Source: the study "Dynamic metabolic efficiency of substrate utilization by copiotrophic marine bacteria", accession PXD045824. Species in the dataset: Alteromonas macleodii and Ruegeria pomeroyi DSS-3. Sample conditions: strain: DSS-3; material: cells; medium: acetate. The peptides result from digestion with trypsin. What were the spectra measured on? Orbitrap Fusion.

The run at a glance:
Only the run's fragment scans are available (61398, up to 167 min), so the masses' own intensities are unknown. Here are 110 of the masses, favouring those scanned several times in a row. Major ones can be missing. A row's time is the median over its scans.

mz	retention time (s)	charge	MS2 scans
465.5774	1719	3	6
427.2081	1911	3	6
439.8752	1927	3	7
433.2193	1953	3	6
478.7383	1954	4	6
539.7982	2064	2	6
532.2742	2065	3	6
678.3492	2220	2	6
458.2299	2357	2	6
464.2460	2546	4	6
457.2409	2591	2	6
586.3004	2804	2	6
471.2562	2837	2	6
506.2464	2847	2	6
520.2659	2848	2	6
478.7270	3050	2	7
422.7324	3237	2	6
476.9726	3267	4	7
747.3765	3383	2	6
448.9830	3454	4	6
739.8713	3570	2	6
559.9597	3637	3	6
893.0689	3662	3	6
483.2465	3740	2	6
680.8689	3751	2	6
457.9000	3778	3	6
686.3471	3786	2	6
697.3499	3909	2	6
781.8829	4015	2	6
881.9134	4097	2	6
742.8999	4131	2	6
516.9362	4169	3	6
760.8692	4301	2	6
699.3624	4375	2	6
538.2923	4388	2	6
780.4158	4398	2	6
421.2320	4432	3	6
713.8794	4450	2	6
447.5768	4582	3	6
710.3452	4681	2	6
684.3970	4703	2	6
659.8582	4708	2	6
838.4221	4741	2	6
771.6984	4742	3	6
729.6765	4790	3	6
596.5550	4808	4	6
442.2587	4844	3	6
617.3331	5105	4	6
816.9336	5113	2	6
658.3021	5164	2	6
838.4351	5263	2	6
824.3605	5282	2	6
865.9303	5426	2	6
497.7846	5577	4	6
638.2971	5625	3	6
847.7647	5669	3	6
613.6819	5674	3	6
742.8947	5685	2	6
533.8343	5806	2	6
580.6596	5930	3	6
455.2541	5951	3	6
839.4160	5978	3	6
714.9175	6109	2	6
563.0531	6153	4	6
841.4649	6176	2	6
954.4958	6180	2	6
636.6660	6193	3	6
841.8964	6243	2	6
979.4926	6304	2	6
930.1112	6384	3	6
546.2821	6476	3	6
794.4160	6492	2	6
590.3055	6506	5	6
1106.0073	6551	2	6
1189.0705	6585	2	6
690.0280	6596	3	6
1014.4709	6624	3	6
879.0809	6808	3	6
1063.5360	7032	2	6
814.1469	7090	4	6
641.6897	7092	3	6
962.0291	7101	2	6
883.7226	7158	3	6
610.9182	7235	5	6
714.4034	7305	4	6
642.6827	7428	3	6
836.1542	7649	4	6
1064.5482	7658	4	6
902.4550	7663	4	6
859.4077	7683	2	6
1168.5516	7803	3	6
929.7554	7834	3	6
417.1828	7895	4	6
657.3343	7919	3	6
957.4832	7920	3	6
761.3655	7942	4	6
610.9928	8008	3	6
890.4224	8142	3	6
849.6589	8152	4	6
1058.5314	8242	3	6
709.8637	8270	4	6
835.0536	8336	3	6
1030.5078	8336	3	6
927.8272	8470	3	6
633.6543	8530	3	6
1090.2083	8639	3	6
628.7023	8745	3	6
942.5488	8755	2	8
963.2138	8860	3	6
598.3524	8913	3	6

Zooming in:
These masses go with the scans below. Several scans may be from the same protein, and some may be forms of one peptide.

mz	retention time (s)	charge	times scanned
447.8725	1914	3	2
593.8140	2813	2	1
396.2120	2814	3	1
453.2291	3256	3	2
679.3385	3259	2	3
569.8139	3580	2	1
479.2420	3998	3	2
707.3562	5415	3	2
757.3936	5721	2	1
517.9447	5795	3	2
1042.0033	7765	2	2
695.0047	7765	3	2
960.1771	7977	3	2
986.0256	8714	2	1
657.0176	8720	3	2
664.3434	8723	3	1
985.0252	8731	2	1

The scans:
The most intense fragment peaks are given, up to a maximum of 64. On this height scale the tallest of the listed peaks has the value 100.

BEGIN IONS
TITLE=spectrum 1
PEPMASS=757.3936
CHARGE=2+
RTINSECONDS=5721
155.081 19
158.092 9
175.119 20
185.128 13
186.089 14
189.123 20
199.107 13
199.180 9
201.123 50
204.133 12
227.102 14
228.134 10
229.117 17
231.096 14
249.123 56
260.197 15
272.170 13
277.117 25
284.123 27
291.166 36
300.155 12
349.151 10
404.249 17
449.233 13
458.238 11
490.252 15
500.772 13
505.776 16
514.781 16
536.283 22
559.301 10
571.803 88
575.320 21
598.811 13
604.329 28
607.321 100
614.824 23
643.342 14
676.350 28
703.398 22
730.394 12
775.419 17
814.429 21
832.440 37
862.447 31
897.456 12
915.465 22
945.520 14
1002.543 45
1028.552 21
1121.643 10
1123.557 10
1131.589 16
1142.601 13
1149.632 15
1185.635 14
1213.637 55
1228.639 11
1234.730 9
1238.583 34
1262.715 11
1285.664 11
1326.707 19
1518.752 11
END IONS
Proposed sequence: DLGPEGLEVAEISGK [near certain]
Protein: Methyltransferase type 11 domain-containing protein (SPO2220, Q5LRA9)
Marked peaks:
  201.123 a2+
  204.133 y2+
  229.117 b2+
  284.123 int. GPE
  291.166 y3+
  300.155 int. EGL
  404.249 y4+
  604.329 y6+
  614.824 y12++
  703.398 y7+
  814.429 y8-H2O+
  832.440 y8+
  945.520 y9+
  1002.543 y10+
  1131.589 y11+
  1228.639 y12+
  1285.664 y13+
Probably mixed in: AAIM(+15.99)RPSATLNAIIG, 2+, precursor 757.92. Ions: y2+ 189.123, b5+ 559.301, b9+ 915.465, b10+ 1028.552, b11+ 1142.601, b12+ 1213.637

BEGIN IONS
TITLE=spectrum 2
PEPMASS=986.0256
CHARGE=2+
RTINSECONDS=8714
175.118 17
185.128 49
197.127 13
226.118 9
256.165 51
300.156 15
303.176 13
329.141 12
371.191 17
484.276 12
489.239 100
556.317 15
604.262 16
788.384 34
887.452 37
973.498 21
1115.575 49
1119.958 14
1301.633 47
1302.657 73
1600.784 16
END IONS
Proposed sequence: LAALDALWEVVLADGEQR selected as M+2 [near certain]
Protein: Co-chaperone DjlA N-terminal domain-containing protein (SPO1310, Q5LTV2)
Marked peaks:
  175.118 y1+
  185.128 b2+
  256.165 b3+
  300.156 int. ALD
  303.176 y2+
  371.191 int. AALD
  484.276 b5+
  489.239 y4+
  604.262 y5+
  788.384 y7+
  887.452 y8+
  1115.575 y10+
  1301.633 y11+
  1600.784 y14+

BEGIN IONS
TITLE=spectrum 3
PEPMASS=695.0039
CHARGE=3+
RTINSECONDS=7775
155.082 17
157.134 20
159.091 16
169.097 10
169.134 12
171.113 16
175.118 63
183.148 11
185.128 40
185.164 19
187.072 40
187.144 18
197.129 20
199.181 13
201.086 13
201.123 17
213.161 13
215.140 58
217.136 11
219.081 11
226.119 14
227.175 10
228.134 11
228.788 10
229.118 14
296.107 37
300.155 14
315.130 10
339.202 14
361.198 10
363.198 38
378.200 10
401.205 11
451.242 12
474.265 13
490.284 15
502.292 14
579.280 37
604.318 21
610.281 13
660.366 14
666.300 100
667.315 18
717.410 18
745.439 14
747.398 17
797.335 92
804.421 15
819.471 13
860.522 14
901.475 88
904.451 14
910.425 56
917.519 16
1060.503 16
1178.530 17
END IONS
Proposed sequence: EIGEQALDGFLLMSTDTSR [very likely]
Protein: Transcriptional regulator, LuxR family (SPOA0038, Q5LLJ9)
Marked peaks:
  175.118 y1+
  215.140 a2+
  300.155 b3+
  315.130 int. GEQ
  363.198 y3+
  579.280 y5+
  610.281 b6-H2O+
  666.300 y6+
  797.335 y7+
  910.425 y8+
  1060.503 b10+

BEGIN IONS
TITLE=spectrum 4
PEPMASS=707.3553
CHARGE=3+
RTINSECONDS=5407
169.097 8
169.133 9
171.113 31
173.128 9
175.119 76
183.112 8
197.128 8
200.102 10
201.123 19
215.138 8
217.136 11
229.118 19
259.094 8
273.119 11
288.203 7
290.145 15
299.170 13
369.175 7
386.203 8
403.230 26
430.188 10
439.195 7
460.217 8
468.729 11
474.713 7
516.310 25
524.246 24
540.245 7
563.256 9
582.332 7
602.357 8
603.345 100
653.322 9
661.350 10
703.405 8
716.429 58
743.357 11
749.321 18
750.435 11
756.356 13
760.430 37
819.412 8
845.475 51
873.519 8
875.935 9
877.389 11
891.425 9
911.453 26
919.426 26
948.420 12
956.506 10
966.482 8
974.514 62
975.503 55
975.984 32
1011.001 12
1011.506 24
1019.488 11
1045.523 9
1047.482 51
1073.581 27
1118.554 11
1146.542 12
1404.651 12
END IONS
Proposed sequence: VAQADRDYQVEEISLIDR [near certain]
Protein: Co-chaperone DjlA N-terminal domain-containing protein (SPO1310, Q5LTV2)
Marked peaks:
  171.113 b2+
  173.128 int. IS-CO
  175.119 y1+
  183.112 int. IS-H2O
  200.102 int. AQ
  201.123 int. IS
  229.118 int. VE
  259.094 int. EE
  273.119 y2-NH3+
  290.145 y2+
  299.170 b3+
  386.203 y3-NH3+
  403.230 y3+
  460.217 b8++
  516.310 y4+
  524.246 b9++
  563.256 int. RDYQ
  603.345 y5+
  716.429 y6+
  756.356 b7+
  845.475 y7+
  875.935 y14++
  891.425 a8+
  911.453 y15++
  919.426 b8+
  956.506 y8-H2O+
  966.482 y16-H2O++
  974.514 y8+
  1011.001 y17++
  1011.506 y17++ 13C
  1019.488 a9+
  1047.482 b9+
  1073.581 y9+
  1118.554 a10+
  1146.542 b10+

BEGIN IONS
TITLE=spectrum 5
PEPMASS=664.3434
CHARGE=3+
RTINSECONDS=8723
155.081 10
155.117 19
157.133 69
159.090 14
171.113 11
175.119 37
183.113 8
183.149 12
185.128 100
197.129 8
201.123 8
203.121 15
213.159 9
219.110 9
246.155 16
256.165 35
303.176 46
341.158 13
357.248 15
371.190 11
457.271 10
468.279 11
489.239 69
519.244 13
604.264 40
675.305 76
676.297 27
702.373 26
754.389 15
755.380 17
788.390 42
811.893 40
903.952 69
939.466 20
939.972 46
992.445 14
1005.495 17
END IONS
Proposed sequence: LAALDALWEVVLADGEQR and a sodium ion in place of a proton (+21.982 Da), position not fixed by the fragments [very likely]
Protein: Co-chaperone DjlA N-terminal domain-containing protein (SPO1310, Q5LTV2)
Marked peaks:
  157.133 a2+
  159.090 Imm-W
  175.119 y1+
  185.128 b2+
  213.159 int. VL
  256.165 b3+
  303.176 y2+
  371.190 int. AALD
  489.239 y4+
  604.264 y5+
  675.305 y6+
  754.389 y13++
  788.390 y7+
  811.893 y14++
  903.952 y16++
  939.466 y17++
  1005.495 b9+

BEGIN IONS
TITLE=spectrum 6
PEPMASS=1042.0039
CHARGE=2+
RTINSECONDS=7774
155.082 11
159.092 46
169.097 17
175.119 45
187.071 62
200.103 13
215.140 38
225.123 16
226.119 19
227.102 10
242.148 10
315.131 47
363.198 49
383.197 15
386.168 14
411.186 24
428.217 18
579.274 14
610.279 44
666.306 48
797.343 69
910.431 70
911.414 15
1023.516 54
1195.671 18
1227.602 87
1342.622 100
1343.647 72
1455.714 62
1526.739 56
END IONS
Same neutral mass as scan 3, in a different charge state and at about the same time. The peaks in common include scan 3's y1+, y3+, y5+, y6+, y7+ and y8+.
Proposed sequence: EIGEQALDGFLLMSTDTSR [near certain]
Protein: Transcriptional regulator, LuxR family (SPOA0038, Q5LLJ9)
Marked peaks:
  175.119 y1+
  187.071 int. GE
  200.103 int. QA
  215.140 a2+
  225.123 b2-H2O+
  315.131 int. GEQ
  363.198 y3+
  386.168 int. GEQA
  411.186 b4-H2O+
  579.274 y5+
  610.279 b6-H2O+
  666.306 y6+
  797.343 y7+
  910.431 y8+
  1023.516 y9+
  1227.602 y11+
  1342.622 y12+
  1455.714 y13+
  1526.739 y14+

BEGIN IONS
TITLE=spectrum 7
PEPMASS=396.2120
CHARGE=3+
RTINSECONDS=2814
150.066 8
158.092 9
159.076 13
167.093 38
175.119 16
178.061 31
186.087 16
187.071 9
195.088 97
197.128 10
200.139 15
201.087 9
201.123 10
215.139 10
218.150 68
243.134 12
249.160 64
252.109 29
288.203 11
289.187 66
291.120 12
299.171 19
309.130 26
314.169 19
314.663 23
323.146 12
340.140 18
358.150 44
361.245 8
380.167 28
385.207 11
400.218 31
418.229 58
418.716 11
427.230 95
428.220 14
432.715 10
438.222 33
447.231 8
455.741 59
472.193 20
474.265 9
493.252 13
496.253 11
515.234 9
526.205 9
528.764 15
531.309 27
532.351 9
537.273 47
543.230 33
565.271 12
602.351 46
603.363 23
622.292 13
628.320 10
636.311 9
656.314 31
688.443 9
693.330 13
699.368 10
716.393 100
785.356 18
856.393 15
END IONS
Proposed sequence: LYGHNAIEAAK [near certain]
Protein: Co-chaperone DjlA N-terminal domain-containing protein (SPO1310, Q5LTV2)
Marked peaks:
  158.092 int. NA-CO
  167.093 int. GH-CO
  186.087 int. NA
  195.088 int. GH
  200.139 y2-H2O+
  201.087 int. EA
  201.123 y2-NH3+
  215.139 int. IE-CO
  218.150 y2+
  243.134 int. IE
  249.160 a2+
  252.109 int. HN
  289.187 y3+
  299.171 int. NAI
  309.130 int. GHN
  314.169 int. AIE
  323.146 int. HNA
  358.150 int. YGH
  380.167 int. GHNA
  385.207 b7++
  400.218 y4-H2O+
  418.229 y4+
  418.716 y8-NH3++
  427.230 y8++
  447.231 y9-NH3++
  455.741 y9++
  472.193 int. YGHN
  528.764 y10-NH3++
  531.309 y5+
  537.273 y10++
  602.351 y6+
  628.320 a6+
  656.314 b6+
  699.368 y7-NH3+
  716.393 y7+

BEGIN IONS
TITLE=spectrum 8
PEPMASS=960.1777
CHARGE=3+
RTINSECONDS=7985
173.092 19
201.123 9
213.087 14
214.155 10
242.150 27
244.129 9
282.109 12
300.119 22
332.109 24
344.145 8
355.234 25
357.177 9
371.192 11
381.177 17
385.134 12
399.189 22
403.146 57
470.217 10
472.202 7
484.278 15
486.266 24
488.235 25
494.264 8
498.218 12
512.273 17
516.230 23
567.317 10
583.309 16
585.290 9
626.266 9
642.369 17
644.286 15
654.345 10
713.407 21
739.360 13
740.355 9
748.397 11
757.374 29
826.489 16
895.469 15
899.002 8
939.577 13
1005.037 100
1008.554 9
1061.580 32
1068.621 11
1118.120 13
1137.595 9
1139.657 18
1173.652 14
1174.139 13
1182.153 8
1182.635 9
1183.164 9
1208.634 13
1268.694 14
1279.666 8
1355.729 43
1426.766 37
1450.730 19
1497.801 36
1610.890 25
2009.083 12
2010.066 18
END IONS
Proposed sequence: ATDDIQLIPDSVLAASEAELLARPNQK [near certain]
Protein: Transcriptional regulator, LuxR family (SPOA0038, Q5LLJ9)
Marked peaks:
  173.092 b2+
  213.087 int. PD
  214.155 int. IQ-CO
  242.150 int. IQ
  282.109 int. PDS-H2O
  300.119 int. PDS
  332.109 int. TDD
  344.145 int. DDI
  355.234 int. IQL
  357.177 int. DIQ
  385.134 b4-H2O+
  399.189 int. PDSV
  403.146 b4+
  472.202 int. DDIQ
  486.266 y4+
  488.235 a5+
  498.218 b5-H2O+
  512.273 int. PDSVL
  516.230 b5+
  583.309 int. PDSVLA
  642.369 y5+
  644.286 b6+
  713.407 y6+
  739.360 b7-H2O+
  757.374 b7+
  826.489 y7+
  899.002 y17++
  939.577 y8+
  1005.037 y19++
  1061.580 y20++
  1068.621 y9+
  1118.120 y21++
  1139.657 y10+
  1182.153 y22++
  1268.694 y11+
  1355.729 y12+
  1426.766 y13+
  1497.801 y14+
  1610.890 y15+
  2009.083 y19+

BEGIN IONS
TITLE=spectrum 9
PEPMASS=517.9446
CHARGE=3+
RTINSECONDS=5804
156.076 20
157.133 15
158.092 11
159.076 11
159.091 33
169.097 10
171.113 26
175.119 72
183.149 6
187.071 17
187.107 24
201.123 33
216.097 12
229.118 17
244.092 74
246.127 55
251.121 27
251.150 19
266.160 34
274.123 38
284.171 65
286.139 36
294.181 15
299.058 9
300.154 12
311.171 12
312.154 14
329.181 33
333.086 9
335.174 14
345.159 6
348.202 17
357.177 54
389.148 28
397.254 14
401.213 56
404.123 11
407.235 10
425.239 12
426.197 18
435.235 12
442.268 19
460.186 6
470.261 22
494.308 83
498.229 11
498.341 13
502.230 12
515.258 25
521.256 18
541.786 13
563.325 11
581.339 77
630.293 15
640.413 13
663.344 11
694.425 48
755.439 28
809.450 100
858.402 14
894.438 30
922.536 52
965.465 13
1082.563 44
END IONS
Proposed sequence: IGDALC(+57.02)IDISPLHK [near certain]
Protein: Transcriptional regulator, LuxR family (SPOA0038, Q5LLJ9)
Marked peaks:
  171.113 b2+
  244.092 int. GDA
  266.160 y2-H2O+
  284.171 y2+
  286.139 b3+
  300.154 int. DAL
  329.181 a4+
  345.159 int. ALC(+57.02)
  348.202 int. PLH
  357.177 b4+
  389.148 int. C(+57.02)ID
  397.254 y3+
  435.235 int. SPLH
  442.268 a5+
  460.186 int. DALC(+57.02)
  470.261 b5+
  494.308 y4+
  502.230 int. LC(+57.02)ID
  541.786 y9++
  563.325 y5-H2O+
  581.339 y5+
  630.293 b6+
  694.425 y6+
  809.450 y7+
  858.402 b8+
  922.536 y8+
  1082.563 y9+

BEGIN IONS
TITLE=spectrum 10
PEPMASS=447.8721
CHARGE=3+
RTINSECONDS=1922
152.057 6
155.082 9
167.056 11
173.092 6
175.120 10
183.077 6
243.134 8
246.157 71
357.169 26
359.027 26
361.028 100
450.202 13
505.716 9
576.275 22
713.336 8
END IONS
Proposed sequence: EALEADHQSDAR [very likely]
Protein: Transcriptional regulator, LuxR family (SPOA0038, Q5LLJ9)
Marked peaks:
  173.092 a2+
  175.120 y1+
  183.077 b2-H2O+
  243.134 int. LE
  246.157 y2+
  357.169 y6++
  450.202 y8++
  505.716 y9-H2O++
  576.275 y5+
  713.336 y6+

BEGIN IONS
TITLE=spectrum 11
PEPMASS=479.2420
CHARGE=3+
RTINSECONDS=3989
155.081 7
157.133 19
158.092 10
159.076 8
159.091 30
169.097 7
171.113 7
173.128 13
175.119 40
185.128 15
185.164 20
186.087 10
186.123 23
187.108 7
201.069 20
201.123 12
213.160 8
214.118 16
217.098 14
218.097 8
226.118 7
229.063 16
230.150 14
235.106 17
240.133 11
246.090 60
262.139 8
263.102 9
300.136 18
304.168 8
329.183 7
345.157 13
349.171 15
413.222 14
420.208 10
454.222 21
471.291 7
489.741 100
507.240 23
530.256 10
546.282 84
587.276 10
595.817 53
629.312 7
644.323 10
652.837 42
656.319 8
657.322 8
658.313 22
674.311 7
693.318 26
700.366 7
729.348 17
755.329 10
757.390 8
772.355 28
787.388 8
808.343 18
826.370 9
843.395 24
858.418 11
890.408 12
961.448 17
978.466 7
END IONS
Proposed sequence: MNVIAGNEEFRR [near certain]
Protein: Transcriptional regulator, LuxR family (SPOA0038, Q5LLJ9)
Marked peaks:
  157.133 int. IA-CO
  158.092 y1-NH3+
  175.119 y1+
  185.128 int. IA
  185.164 int. VI-CO
  186.123 int. NV-CO
  213.160 int. VI
  214.118 int. NV
  218.097 a2+
  229.063 b2-NH3+
  246.090 b2+
  304.168 y4++
  345.157 b3+
  454.222 y7++
  489.741 y8++
  546.282 y9++
  595.817 y10++
  644.323 y11-NH3++
  652.837 y11++
  890.408 y7-NH3+
  961.448 y8-NH3+
  978.466 y8+

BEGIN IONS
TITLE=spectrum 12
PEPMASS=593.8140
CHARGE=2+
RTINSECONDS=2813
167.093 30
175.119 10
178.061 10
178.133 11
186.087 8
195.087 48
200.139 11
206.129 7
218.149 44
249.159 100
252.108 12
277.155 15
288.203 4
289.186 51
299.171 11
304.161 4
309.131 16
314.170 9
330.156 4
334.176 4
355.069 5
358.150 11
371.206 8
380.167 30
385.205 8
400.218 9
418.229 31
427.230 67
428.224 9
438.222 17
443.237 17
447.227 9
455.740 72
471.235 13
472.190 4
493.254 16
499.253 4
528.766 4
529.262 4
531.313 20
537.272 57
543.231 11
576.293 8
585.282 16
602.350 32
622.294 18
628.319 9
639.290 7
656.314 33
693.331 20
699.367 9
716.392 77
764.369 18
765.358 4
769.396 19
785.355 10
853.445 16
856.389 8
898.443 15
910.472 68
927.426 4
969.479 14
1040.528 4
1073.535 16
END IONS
The same neutral mass as scan 7, in a different charge state and at about the same time. Shared peaks include that scan's y3+, y4+, y5+, y6+, y7+, y8++, y9++ and y10++.
Proposed sequence: LYGHNAIEAAK [near certain]
Protein: Co-chaperone DjlA N-terminal domain-containing protein (SPO1310, Q5LTV2)
Marked peaks:
  167.093 int. GH-CO
  186.087 int. NA
  195.087 int. GH
  200.139 y2-H2O+
  218.149 y2+
  249.159 a2+
  252.108 int. HN
  277.155 b2+
  289.186 y3+
  299.171 int. NAI
  309.131 int. GHN
  314.170 int. AIE
  334.176 b3+
  358.150 int. YGH
  380.167 int. GHNA
  385.205 b7++
  400.218 y4-H2O+
  418.229 y4+
  427.230 y8++
  443.237 a4+
  447.227 y9-NH3++
  455.740 y9++
  471.235 b4+
  531.313 y5+
  537.272 y10++
  585.282 b5+
  602.350 y6+
  628.319 a6+
  639.290 b6-NH3+
  656.314 b6+
  699.367 y7-NH3+
  716.392 y7+
  769.396 b7+
  853.445 y8+
  898.443 b8+
  910.472 y9+
  969.479 b9+
  1073.535 y10+

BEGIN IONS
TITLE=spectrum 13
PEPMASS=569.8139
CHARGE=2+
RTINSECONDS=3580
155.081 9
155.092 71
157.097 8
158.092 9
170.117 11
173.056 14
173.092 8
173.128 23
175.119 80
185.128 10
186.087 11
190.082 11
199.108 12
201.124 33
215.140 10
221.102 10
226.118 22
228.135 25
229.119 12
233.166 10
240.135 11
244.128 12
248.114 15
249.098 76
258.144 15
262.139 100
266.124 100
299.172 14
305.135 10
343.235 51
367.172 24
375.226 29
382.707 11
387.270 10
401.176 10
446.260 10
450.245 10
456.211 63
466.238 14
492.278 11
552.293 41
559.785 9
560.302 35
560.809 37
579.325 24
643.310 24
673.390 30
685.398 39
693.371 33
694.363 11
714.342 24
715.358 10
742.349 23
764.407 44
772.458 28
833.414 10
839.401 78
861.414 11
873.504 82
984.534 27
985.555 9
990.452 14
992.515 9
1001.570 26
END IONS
Proposed sequence: HQTVLNALDK [near certain]
Protein: Transcriptional regulator, LuxR family (SPOA0038, Q5LLJ9)
Marked peaks:
  158.092 int. NA-CO
  173.128 int. TV-CO
  185.128 int. AL
  186.087 int. NA
  201.124 int. TV
  228.135 int. LN
  229.119 int. LD
  244.128 y2-H2O+
  248.114 b2-H2O+
  249.098 b2-NH3+
  262.139 y2+
  266.124 b2+
  299.172 int. LNA
  367.172 b3+
  375.226 y3+
  382.707 b7++
  446.260 y4+
  466.238 b4+
  492.278 y9-H2O++
  560.302 y5+
  560.809 p-H2O++
  579.325 b5+
  673.390 y6+
  693.371 b6+
  764.407 b7+
  772.458 y7+
  873.504 y8+
  984.534 y9-NH3+
  992.515 b9+
  1001.570 y9+

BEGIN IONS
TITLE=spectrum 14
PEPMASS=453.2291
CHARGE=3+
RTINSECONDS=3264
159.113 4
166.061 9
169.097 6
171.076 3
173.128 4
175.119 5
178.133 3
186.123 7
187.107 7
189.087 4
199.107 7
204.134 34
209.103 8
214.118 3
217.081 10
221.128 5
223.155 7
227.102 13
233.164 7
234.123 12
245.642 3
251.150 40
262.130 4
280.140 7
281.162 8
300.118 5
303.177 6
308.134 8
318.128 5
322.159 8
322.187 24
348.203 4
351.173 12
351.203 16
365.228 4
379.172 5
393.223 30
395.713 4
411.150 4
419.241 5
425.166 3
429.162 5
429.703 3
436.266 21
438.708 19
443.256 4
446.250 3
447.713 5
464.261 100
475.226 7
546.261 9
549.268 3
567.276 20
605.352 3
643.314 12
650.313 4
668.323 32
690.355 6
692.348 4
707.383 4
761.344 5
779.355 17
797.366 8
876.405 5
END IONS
Proposed sequence: LHAAAPETDTFGK [near certain]
Protein: Co-chaperone DjlA N-terminal domain-containing protein (SPO1310, Q5LTV2)
Marked peaks:
  169.097 int. AP
  186.123 y2-H2O+
  187.107 y2-NH3+
  189.087 int. TD-CO
  199.107 int. PE-CO
  204.134 y2+
  209.103 int. HA
  214.118 int. AAA
  217.081 int. TD
  223.155 a2+
  227.102 int. PE
  251.150 b2+
  280.140 int. HAA
  281.162 b6++
  300.118 int. TDT-H2O
  318.128 int. TDT
  322.187 b3+
  351.203 y3+
  365.228 a4+
  393.223 b4+
  436.266 a5+
  438.708 y8-H2O++
  446.250 b5-H2O+
  447.713 y8++
  464.261 b5+
  549.268 y5-H2O+
  567.276 y5+
  650.313 y6-H2O+
  668.323 y6+
  690.355 b7+
  779.355 y7-H2O+
  797.366 y7+
  876.405 y8-H2O+

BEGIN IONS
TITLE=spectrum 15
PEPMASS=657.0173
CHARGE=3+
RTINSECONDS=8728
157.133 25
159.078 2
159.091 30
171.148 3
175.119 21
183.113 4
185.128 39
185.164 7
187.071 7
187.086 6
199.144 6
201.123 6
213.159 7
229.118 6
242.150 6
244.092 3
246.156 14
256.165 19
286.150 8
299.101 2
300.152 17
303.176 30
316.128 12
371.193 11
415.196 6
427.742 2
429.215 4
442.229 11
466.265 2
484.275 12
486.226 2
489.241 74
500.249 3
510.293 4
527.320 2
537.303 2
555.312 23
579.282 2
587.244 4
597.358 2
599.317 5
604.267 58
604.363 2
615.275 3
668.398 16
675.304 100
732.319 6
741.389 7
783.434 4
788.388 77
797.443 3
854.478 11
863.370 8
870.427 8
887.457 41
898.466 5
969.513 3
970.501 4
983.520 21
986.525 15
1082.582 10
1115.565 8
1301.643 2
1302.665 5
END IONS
Against scan 5, the neutral mass is about 21.98 Da lighter. Recurring here: scan 5's b2+, b3+, y1+, y2+, y4+, y5+, y6+ and y7+. Shifted by that mass: scan 5's b9+ to 983.520.
Proposed sequence: LAALDALWEVVLADGEQR [near certain]
Protein: Co-chaperone DjlA N-terminal domain-containing protein (SPO1310, Q5LTV2)
Marked peaks:
  157.133 a2+
  159.078 int. DA-CO
  159.091 Imm-W
  171.148 int. VV-CO
  175.119 y1+
  185.128 b2+
  185.164 int. VL-CO
  187.071 int. DA
  199.144 int. VV
  201.123 int. LD-CO
  213.159 int. VL
  229.118 int. LD
  244.092 int. ADG
  256.165 b3+
  286.150 y2-NH3+
  300.152 int. ALD
  303.176 y2+
  316.128 int. WE
  371.193 int. AALD
  415.196 y3-NH3+
  429.215 int. LWE
  466.265 b5-H2O+
  484.275 b5+
  489.241 y4+
  500.249 int. ALWE
  527.320 a6+
  537.303 b6-H2O+
  555.312 b6+
  587.244 y5-NH3+
  604.267 y5+
  668.398 b7+
  675.304 y6+
  788.388 y7+
  854.478 b8+
  870.427 y8-NH3+
  887.457 y8+
  983.520 b9+
  986.525 y9+
  1082.582 b10+
  1115.565 y10+
  1301.643 y11+

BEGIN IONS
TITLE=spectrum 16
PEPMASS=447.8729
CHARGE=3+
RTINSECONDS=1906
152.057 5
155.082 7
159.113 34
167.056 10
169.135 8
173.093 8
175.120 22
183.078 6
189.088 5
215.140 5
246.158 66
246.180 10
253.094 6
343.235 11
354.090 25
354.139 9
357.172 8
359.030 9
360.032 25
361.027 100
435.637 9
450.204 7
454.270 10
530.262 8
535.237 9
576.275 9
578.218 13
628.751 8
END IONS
The same precursor as scan 10 and at about the same time. The peaks in common include scan 10's y1+, y2+, y5+, y6++ and y8++.
Proposed sequence: EALEADHQSDAR [very likely]
Protein: Transcriptional regulator, LuxR family (SPOA0038, Q5LLJ9)
Marked peaks:
  173.093 a2+
  175.120 y1+
  183.078 b2-H2O+
  246.158 y2+
  357.172 y6++
  450.204 y8++
  576.275 y5+

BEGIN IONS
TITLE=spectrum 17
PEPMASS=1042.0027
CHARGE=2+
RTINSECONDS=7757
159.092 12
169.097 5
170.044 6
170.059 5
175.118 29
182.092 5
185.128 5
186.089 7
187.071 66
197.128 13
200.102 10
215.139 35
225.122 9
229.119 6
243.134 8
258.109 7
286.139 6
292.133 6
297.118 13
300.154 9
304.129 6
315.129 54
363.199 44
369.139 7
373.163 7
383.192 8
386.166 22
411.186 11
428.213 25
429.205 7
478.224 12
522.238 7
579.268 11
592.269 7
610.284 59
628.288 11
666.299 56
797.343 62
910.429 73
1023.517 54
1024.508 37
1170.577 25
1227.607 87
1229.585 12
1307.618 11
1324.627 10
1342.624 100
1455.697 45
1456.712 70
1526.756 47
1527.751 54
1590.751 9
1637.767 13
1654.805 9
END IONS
The same neutral mass as scan 3, at another charge and at about the same time. Shared peaks include scan 3's b3+, y1+, y3+, y5+, y6+, y7+ and y8+.
Proposed sequence: EIGEQALDGFLLMSTDTSR [near certain]
Protein: Transcriptional regulator, LuxR family (SPOA0038, Q5LLJ9)
Marked peaks:
  175.118 y1+
  185.128 int. AL
  187.071 int. GE
  200.102 int. QA
  215.139 a2+
  225.122 b2-H2O+
  229.119 int. LD
  243.134 b2+
  258.109 int. EQ
  286.139 int. LDG
  297.118 int. GEQ-H2O
  300.154 b3+
  315.129 int. GEQ
  363.199 y3+
  386.166 int. GEQA
  411.186 b4-H2O+
  428.213 int. IGEQ
  429.205 b4+
  478.224 y4+
  579.268 y5+
  610.284 b6-H2O+
  628.288 b6+
  666.299 y6+
  797.343 y7+
  910.429 y8+
  1023.517 y9+
  1170.577 y10+
  1227.607 y11+
  1324.627 y12-H2O+
  1342.624 y12+
  1455.697 y13+
  1456.712 y13+ 13C
  1526.756 y14+
  1527.751 y14+ 13C
  1637.767 y15-NH3+
  1654.805 y15+

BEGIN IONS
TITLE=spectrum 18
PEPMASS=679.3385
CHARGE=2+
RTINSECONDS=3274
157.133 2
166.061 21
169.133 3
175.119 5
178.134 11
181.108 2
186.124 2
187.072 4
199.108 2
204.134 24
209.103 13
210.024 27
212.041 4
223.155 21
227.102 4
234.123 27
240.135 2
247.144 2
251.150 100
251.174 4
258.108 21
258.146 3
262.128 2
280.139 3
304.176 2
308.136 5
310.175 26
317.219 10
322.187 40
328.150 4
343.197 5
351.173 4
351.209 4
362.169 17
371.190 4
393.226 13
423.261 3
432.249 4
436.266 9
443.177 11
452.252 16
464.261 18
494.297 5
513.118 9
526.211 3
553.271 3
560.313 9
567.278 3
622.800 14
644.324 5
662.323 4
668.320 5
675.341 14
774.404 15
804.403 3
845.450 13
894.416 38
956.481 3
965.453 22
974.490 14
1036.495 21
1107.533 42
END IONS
The same neutral mass as scan 14, at another charge and at about the same time. The peaks in common include that scan's b2+, b3+, b4+, b5+, y2+, y3+, y5+ and y6+.
Proposed sequence: LHAAAPETDTFGK [near certain]
Protein: Co-chaperone DjlA N-terminal domain-containing protein (SPO1310, Q5LTV2)
Marked peaks:
  181.108 int. HA-CO
  186.124 y2-H2O+
  199.108 int. PE-CO
  204.134 y2+
  209.103 int. HA
  223.155 a2+
  227.102 int. PE
  240.135 int. AAP
  251.150 b2+
  280.139 int. HAA
  304.176 b3-H2O+
  322.187 b3+
  328.150 int. PET
  351.209 y3+
  393.226 b4+
  436.266 a5+
  443.177 int. PETD
  452.252 y4+
  464.261 b5+
  567.278 y5+
  622.800 y12++
  668.320 y6+
  894.416 y8+
  965.453 y9+
  1036.495 y10+
  1107.533 y11+

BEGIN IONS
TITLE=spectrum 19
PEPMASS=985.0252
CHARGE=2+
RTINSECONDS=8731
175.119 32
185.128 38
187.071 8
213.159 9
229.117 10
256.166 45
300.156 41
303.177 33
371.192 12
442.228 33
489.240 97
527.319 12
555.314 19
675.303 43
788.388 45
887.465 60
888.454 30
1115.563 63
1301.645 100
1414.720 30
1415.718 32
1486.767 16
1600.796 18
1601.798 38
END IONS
Same neutral mass as scan 15, at another charge and at about the same time. Shared peaks include scan 15's y1+, y2+, y4+, y6+, y7+, y8+, y10+ and y11+.
Proposed sequence: LAALDALWEVVLADGEQR [near certain]
Protein: Co-chaperone DjlA N-terminal domain-containing protein (SPO1310, Q5LTV2)
Marked peaks:
  175.119 y1+
  185.128 b2+
  187.071 int. DA
  213.159 int. VL
  229.117 int. LD
  256.166 b3+
  300.156 int. ALD
  303.177 y2+
  371.192 int. AALD
  489.240 y4+
  527.319 a6+
  555.314 b6+
  675.303 y6+
  788.388 y7+
  887.465 y8+
  1115.563 y10+
  1301.645 y11+
  1414.720 y12+
  1415.718 y12+ 13C
  1600.796 y14+

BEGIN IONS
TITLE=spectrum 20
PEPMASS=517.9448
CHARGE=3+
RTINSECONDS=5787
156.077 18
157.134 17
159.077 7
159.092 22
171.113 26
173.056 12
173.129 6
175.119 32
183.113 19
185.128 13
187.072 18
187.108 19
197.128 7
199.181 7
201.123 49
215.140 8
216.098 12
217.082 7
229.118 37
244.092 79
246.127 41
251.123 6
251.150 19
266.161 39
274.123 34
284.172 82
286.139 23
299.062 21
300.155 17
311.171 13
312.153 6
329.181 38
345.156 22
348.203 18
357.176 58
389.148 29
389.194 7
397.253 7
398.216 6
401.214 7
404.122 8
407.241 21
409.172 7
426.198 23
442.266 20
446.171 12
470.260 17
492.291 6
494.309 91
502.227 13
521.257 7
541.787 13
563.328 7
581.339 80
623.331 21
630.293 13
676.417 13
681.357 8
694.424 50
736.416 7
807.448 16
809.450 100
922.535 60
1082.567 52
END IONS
The same precursor as scan 9 and at about the same time. Shared peaks include scan 9's y3+, y4+, y5+, y6+, y7+, y8+, y9+ and y9++.
Proposed sequence: IGDALC(+57.02)IDISPLHK [near certain]
Protein: Transcriptional regulator, LuxR family (SPOA0038, Q5LLJ9)
Marked peaks:
  157.134 int. AL-CO
  159.077 int. DA-CO
  171.113 b2+
  173.056 int. GD
  173.129 int. IS-CO
  183.113 int. IS-H2O
  185.128 int. AL
  187.072 int. DA
  201.123 int. IS
  229.118 int. ID
  244.092 int. GDA
  246.127 int. LC(+57.02)-CO
  251.150 int. LH
  266.161 y2-H2O+
  274.123 int. LC(+57.02)
  284.172 y2+
  286.139 b3+
  300.155 int. DAL
  329.181 a4+
  345.156 int. ALC(+57.02)
  348.203 int. PLH
  357.176 b4+
  389.148 int. C(+57.02)ID
  397.253 y3+
  442.266 a5+
  470.260 b5+
  494.309 y4+
  541.787 y9++
  563.328 y5-H2O+
  581.339 y5+
  630.293 b6+
  676.417 y6-H2O+
  694.424 y6+
  809.450 y7+
  922.535 y8+
  1082.567 y9+

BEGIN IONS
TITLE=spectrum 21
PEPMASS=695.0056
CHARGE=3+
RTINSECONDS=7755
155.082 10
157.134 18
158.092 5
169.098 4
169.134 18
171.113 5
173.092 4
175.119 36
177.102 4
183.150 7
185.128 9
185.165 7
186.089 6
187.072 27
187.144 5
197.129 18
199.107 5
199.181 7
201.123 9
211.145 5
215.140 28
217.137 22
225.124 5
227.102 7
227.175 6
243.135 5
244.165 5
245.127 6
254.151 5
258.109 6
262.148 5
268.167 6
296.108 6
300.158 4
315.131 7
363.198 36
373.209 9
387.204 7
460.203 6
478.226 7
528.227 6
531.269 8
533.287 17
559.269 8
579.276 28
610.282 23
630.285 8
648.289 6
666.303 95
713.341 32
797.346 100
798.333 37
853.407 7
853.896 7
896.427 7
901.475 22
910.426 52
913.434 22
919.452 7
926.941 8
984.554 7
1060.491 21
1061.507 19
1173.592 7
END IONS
The same neutral mass as scan 6, in a different charge state and at about the same time. Shared peaks include scan 6's y1+, y3+, y5+, y6+, y7+ and y8+.
Proposed sequence: EIGEQALDGFLLMSTDTSR [near certain]
Protein: Transcriptional regulator, LuxR family (SPOA0038, Q5LLJ9)
Marked peaks:
  157.134 int. AL-CO
  158.092 y1-NH3+
  171.113 int. IG
  175.119 y1+
  185.128 int. AL
  187.072 int. GE
  199.181 int. LL-CO
  215.140 a2+
  225.124 b2-H2O+
  227.175 int. LL
  243.135 b2+
  245.127 y2-NH3+
  258.109 int. EQ
  262.148 y2+
  300.158 b3+
  315.131 int. GEQ
  363.198 y3+
  478.226 y4+
  579.276 y5+
  610.282 b6-H2O+
  648.289 y6-H2O+
  666.303 y6+
  797.346 y7+
  910.426 y8+
  913.434 b9+
  1060.491 b10+
  1173.592 b11+

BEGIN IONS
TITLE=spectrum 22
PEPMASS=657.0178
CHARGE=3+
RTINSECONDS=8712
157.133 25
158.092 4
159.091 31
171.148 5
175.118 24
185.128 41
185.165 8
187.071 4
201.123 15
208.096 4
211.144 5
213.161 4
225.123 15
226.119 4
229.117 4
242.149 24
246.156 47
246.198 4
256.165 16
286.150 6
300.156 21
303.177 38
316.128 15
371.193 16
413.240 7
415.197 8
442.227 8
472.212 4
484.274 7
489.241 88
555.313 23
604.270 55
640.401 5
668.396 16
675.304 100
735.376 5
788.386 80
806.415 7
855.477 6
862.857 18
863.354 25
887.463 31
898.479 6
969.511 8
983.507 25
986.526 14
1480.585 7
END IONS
The same precursor as scan 15 and at about the same time. Shared peaks include scan 15's y1+, y2+, y4+, y5+, y6+, y7+, y8+ and y9+.
Proposed sequence: LAALDALWEVVLADGEQR [near certain]
Protein: Co-chaperone DjlA N-terminal domain-containing protein (SPO1310, Q5LTV2)
Marked peaks:
  157.133 a2+
  158.092 y1-NH3+
  159.091 Imm-W
  175.118 y1+
  185.128 b2+
  185.165 int. VL-CO
  187.071 int. DA
  201.123 int. LD-CO
  213.161 int. VL
  229.117 int. LD
  256.165 b3+
  286.150 y2-NH3+
  300.156 int. ALD
  303.177 y2+
  316.128 int. WE
  371.193 int. AALD
  413.240 int. LDAL
  415.197 y3-NH3+
  472.212 y4-NH3+
  484.274 b5+
  489.241 y4+
  555.313 b6+
  604.270 y5+
  640.401 a7+
  668.396 b7+
  675.304 y6+
  788.386 y7+
  887.463 y8+
  986.526 y9+

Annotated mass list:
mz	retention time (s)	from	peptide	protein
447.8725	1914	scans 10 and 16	EALEADHQSDAR	Transcriptional regulator, LuxR family (Q5LLJ9)
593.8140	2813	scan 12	LYGHNAIEAAK	Co-chaperone DjlA N-terminal domain-containing protein (Q5LTV2)
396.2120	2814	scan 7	LYGHNAIEAAK	Co-chaperone DjlA N-terminal domain-containing protein (Q5LTV2)
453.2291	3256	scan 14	LHAAAPETDTFGK	Co-chaperone DjlA N-terminal domain-containing protein (Q5LTV2)
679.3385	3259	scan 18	LHAAAPETDTFGK	Co-chaperone DjlA N-terminal domain-containing protein (Q5LTV2)
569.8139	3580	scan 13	HQTVLNALDK	Transcriptional regulator, LuxR family (Q5LLJ9)
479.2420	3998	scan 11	MNVIAGNEEFRR	Transcriptional regulator, LuxR family (Q5LLJ9)
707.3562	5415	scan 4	VAQADRDYQVEEISLIDR	Co-chaperone DjlA N-terminal domain-containing protein (Q5LTV2)
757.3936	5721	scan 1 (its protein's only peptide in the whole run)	DLGPEGLEVAEISGK	Methyltransferase type 11 domain-containing protein (Q5LRA9) (rests on one peptide)
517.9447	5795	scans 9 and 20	IGDALC(+57.02)IDISPLHK	Transcriptional regulator, LuxR family (Q5LLJ9)
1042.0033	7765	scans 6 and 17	EIGEQALDGFLLMSTDTSR	Transcriptional regulator, LuxR family (Q5LLJ9)
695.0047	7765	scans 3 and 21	EIGEQALDGFLLMSTDTSR	Transcriptional regulator, LuxR family (Q5LLJ9)
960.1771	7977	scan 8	ATDDIQLIPDSVLAASEAELLARPNQK	Transcriptional regulator, LuxR family (Q5LLJ9)
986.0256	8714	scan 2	LAALDALWEVVLADGEQR selected as M+2	Co-chaperone DjlA N-terminal domain-containing protein (Q5LTV2)
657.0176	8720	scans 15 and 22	LAALDALWEVVLADGEQR	Co-chaperone DjlA N-terminal domain-containing protein (Q5LTV2)
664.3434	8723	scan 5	LAALDALWEVVLADGEQR + a sodium ion in place of a proton (+21.982 Da) (site open)	Co-chaperone DjlA N-terminal domain-containing protein (Q5LTV2)
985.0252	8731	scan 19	LAALDALWEVVLADGEQR	Co-chaperone DjlA N-terminal domain-containing protein (Q5LTV2)

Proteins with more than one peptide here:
- Scans 2, 4, 5, 7, 12, 14, 15, 18, 19 and 22: 4 peptides of Co-chaperone DjlA N-terminal domain-containing protein (SPO1310, Q5LTV2). These scans cover residues 33-50, 55-65, 73-85 and 97-114 of its 147 residues.
- Scans 3, 6, 8, 9, 10, 11, 13, 16, 17, 20 and 21: 6 peptides of Transcriptional regulator, LuxR family (SPOA0038, Q5LLJ9). These scans cover residues 92-118, 186-195, 207-218, 265-290 and 293-311 of its 391 residues.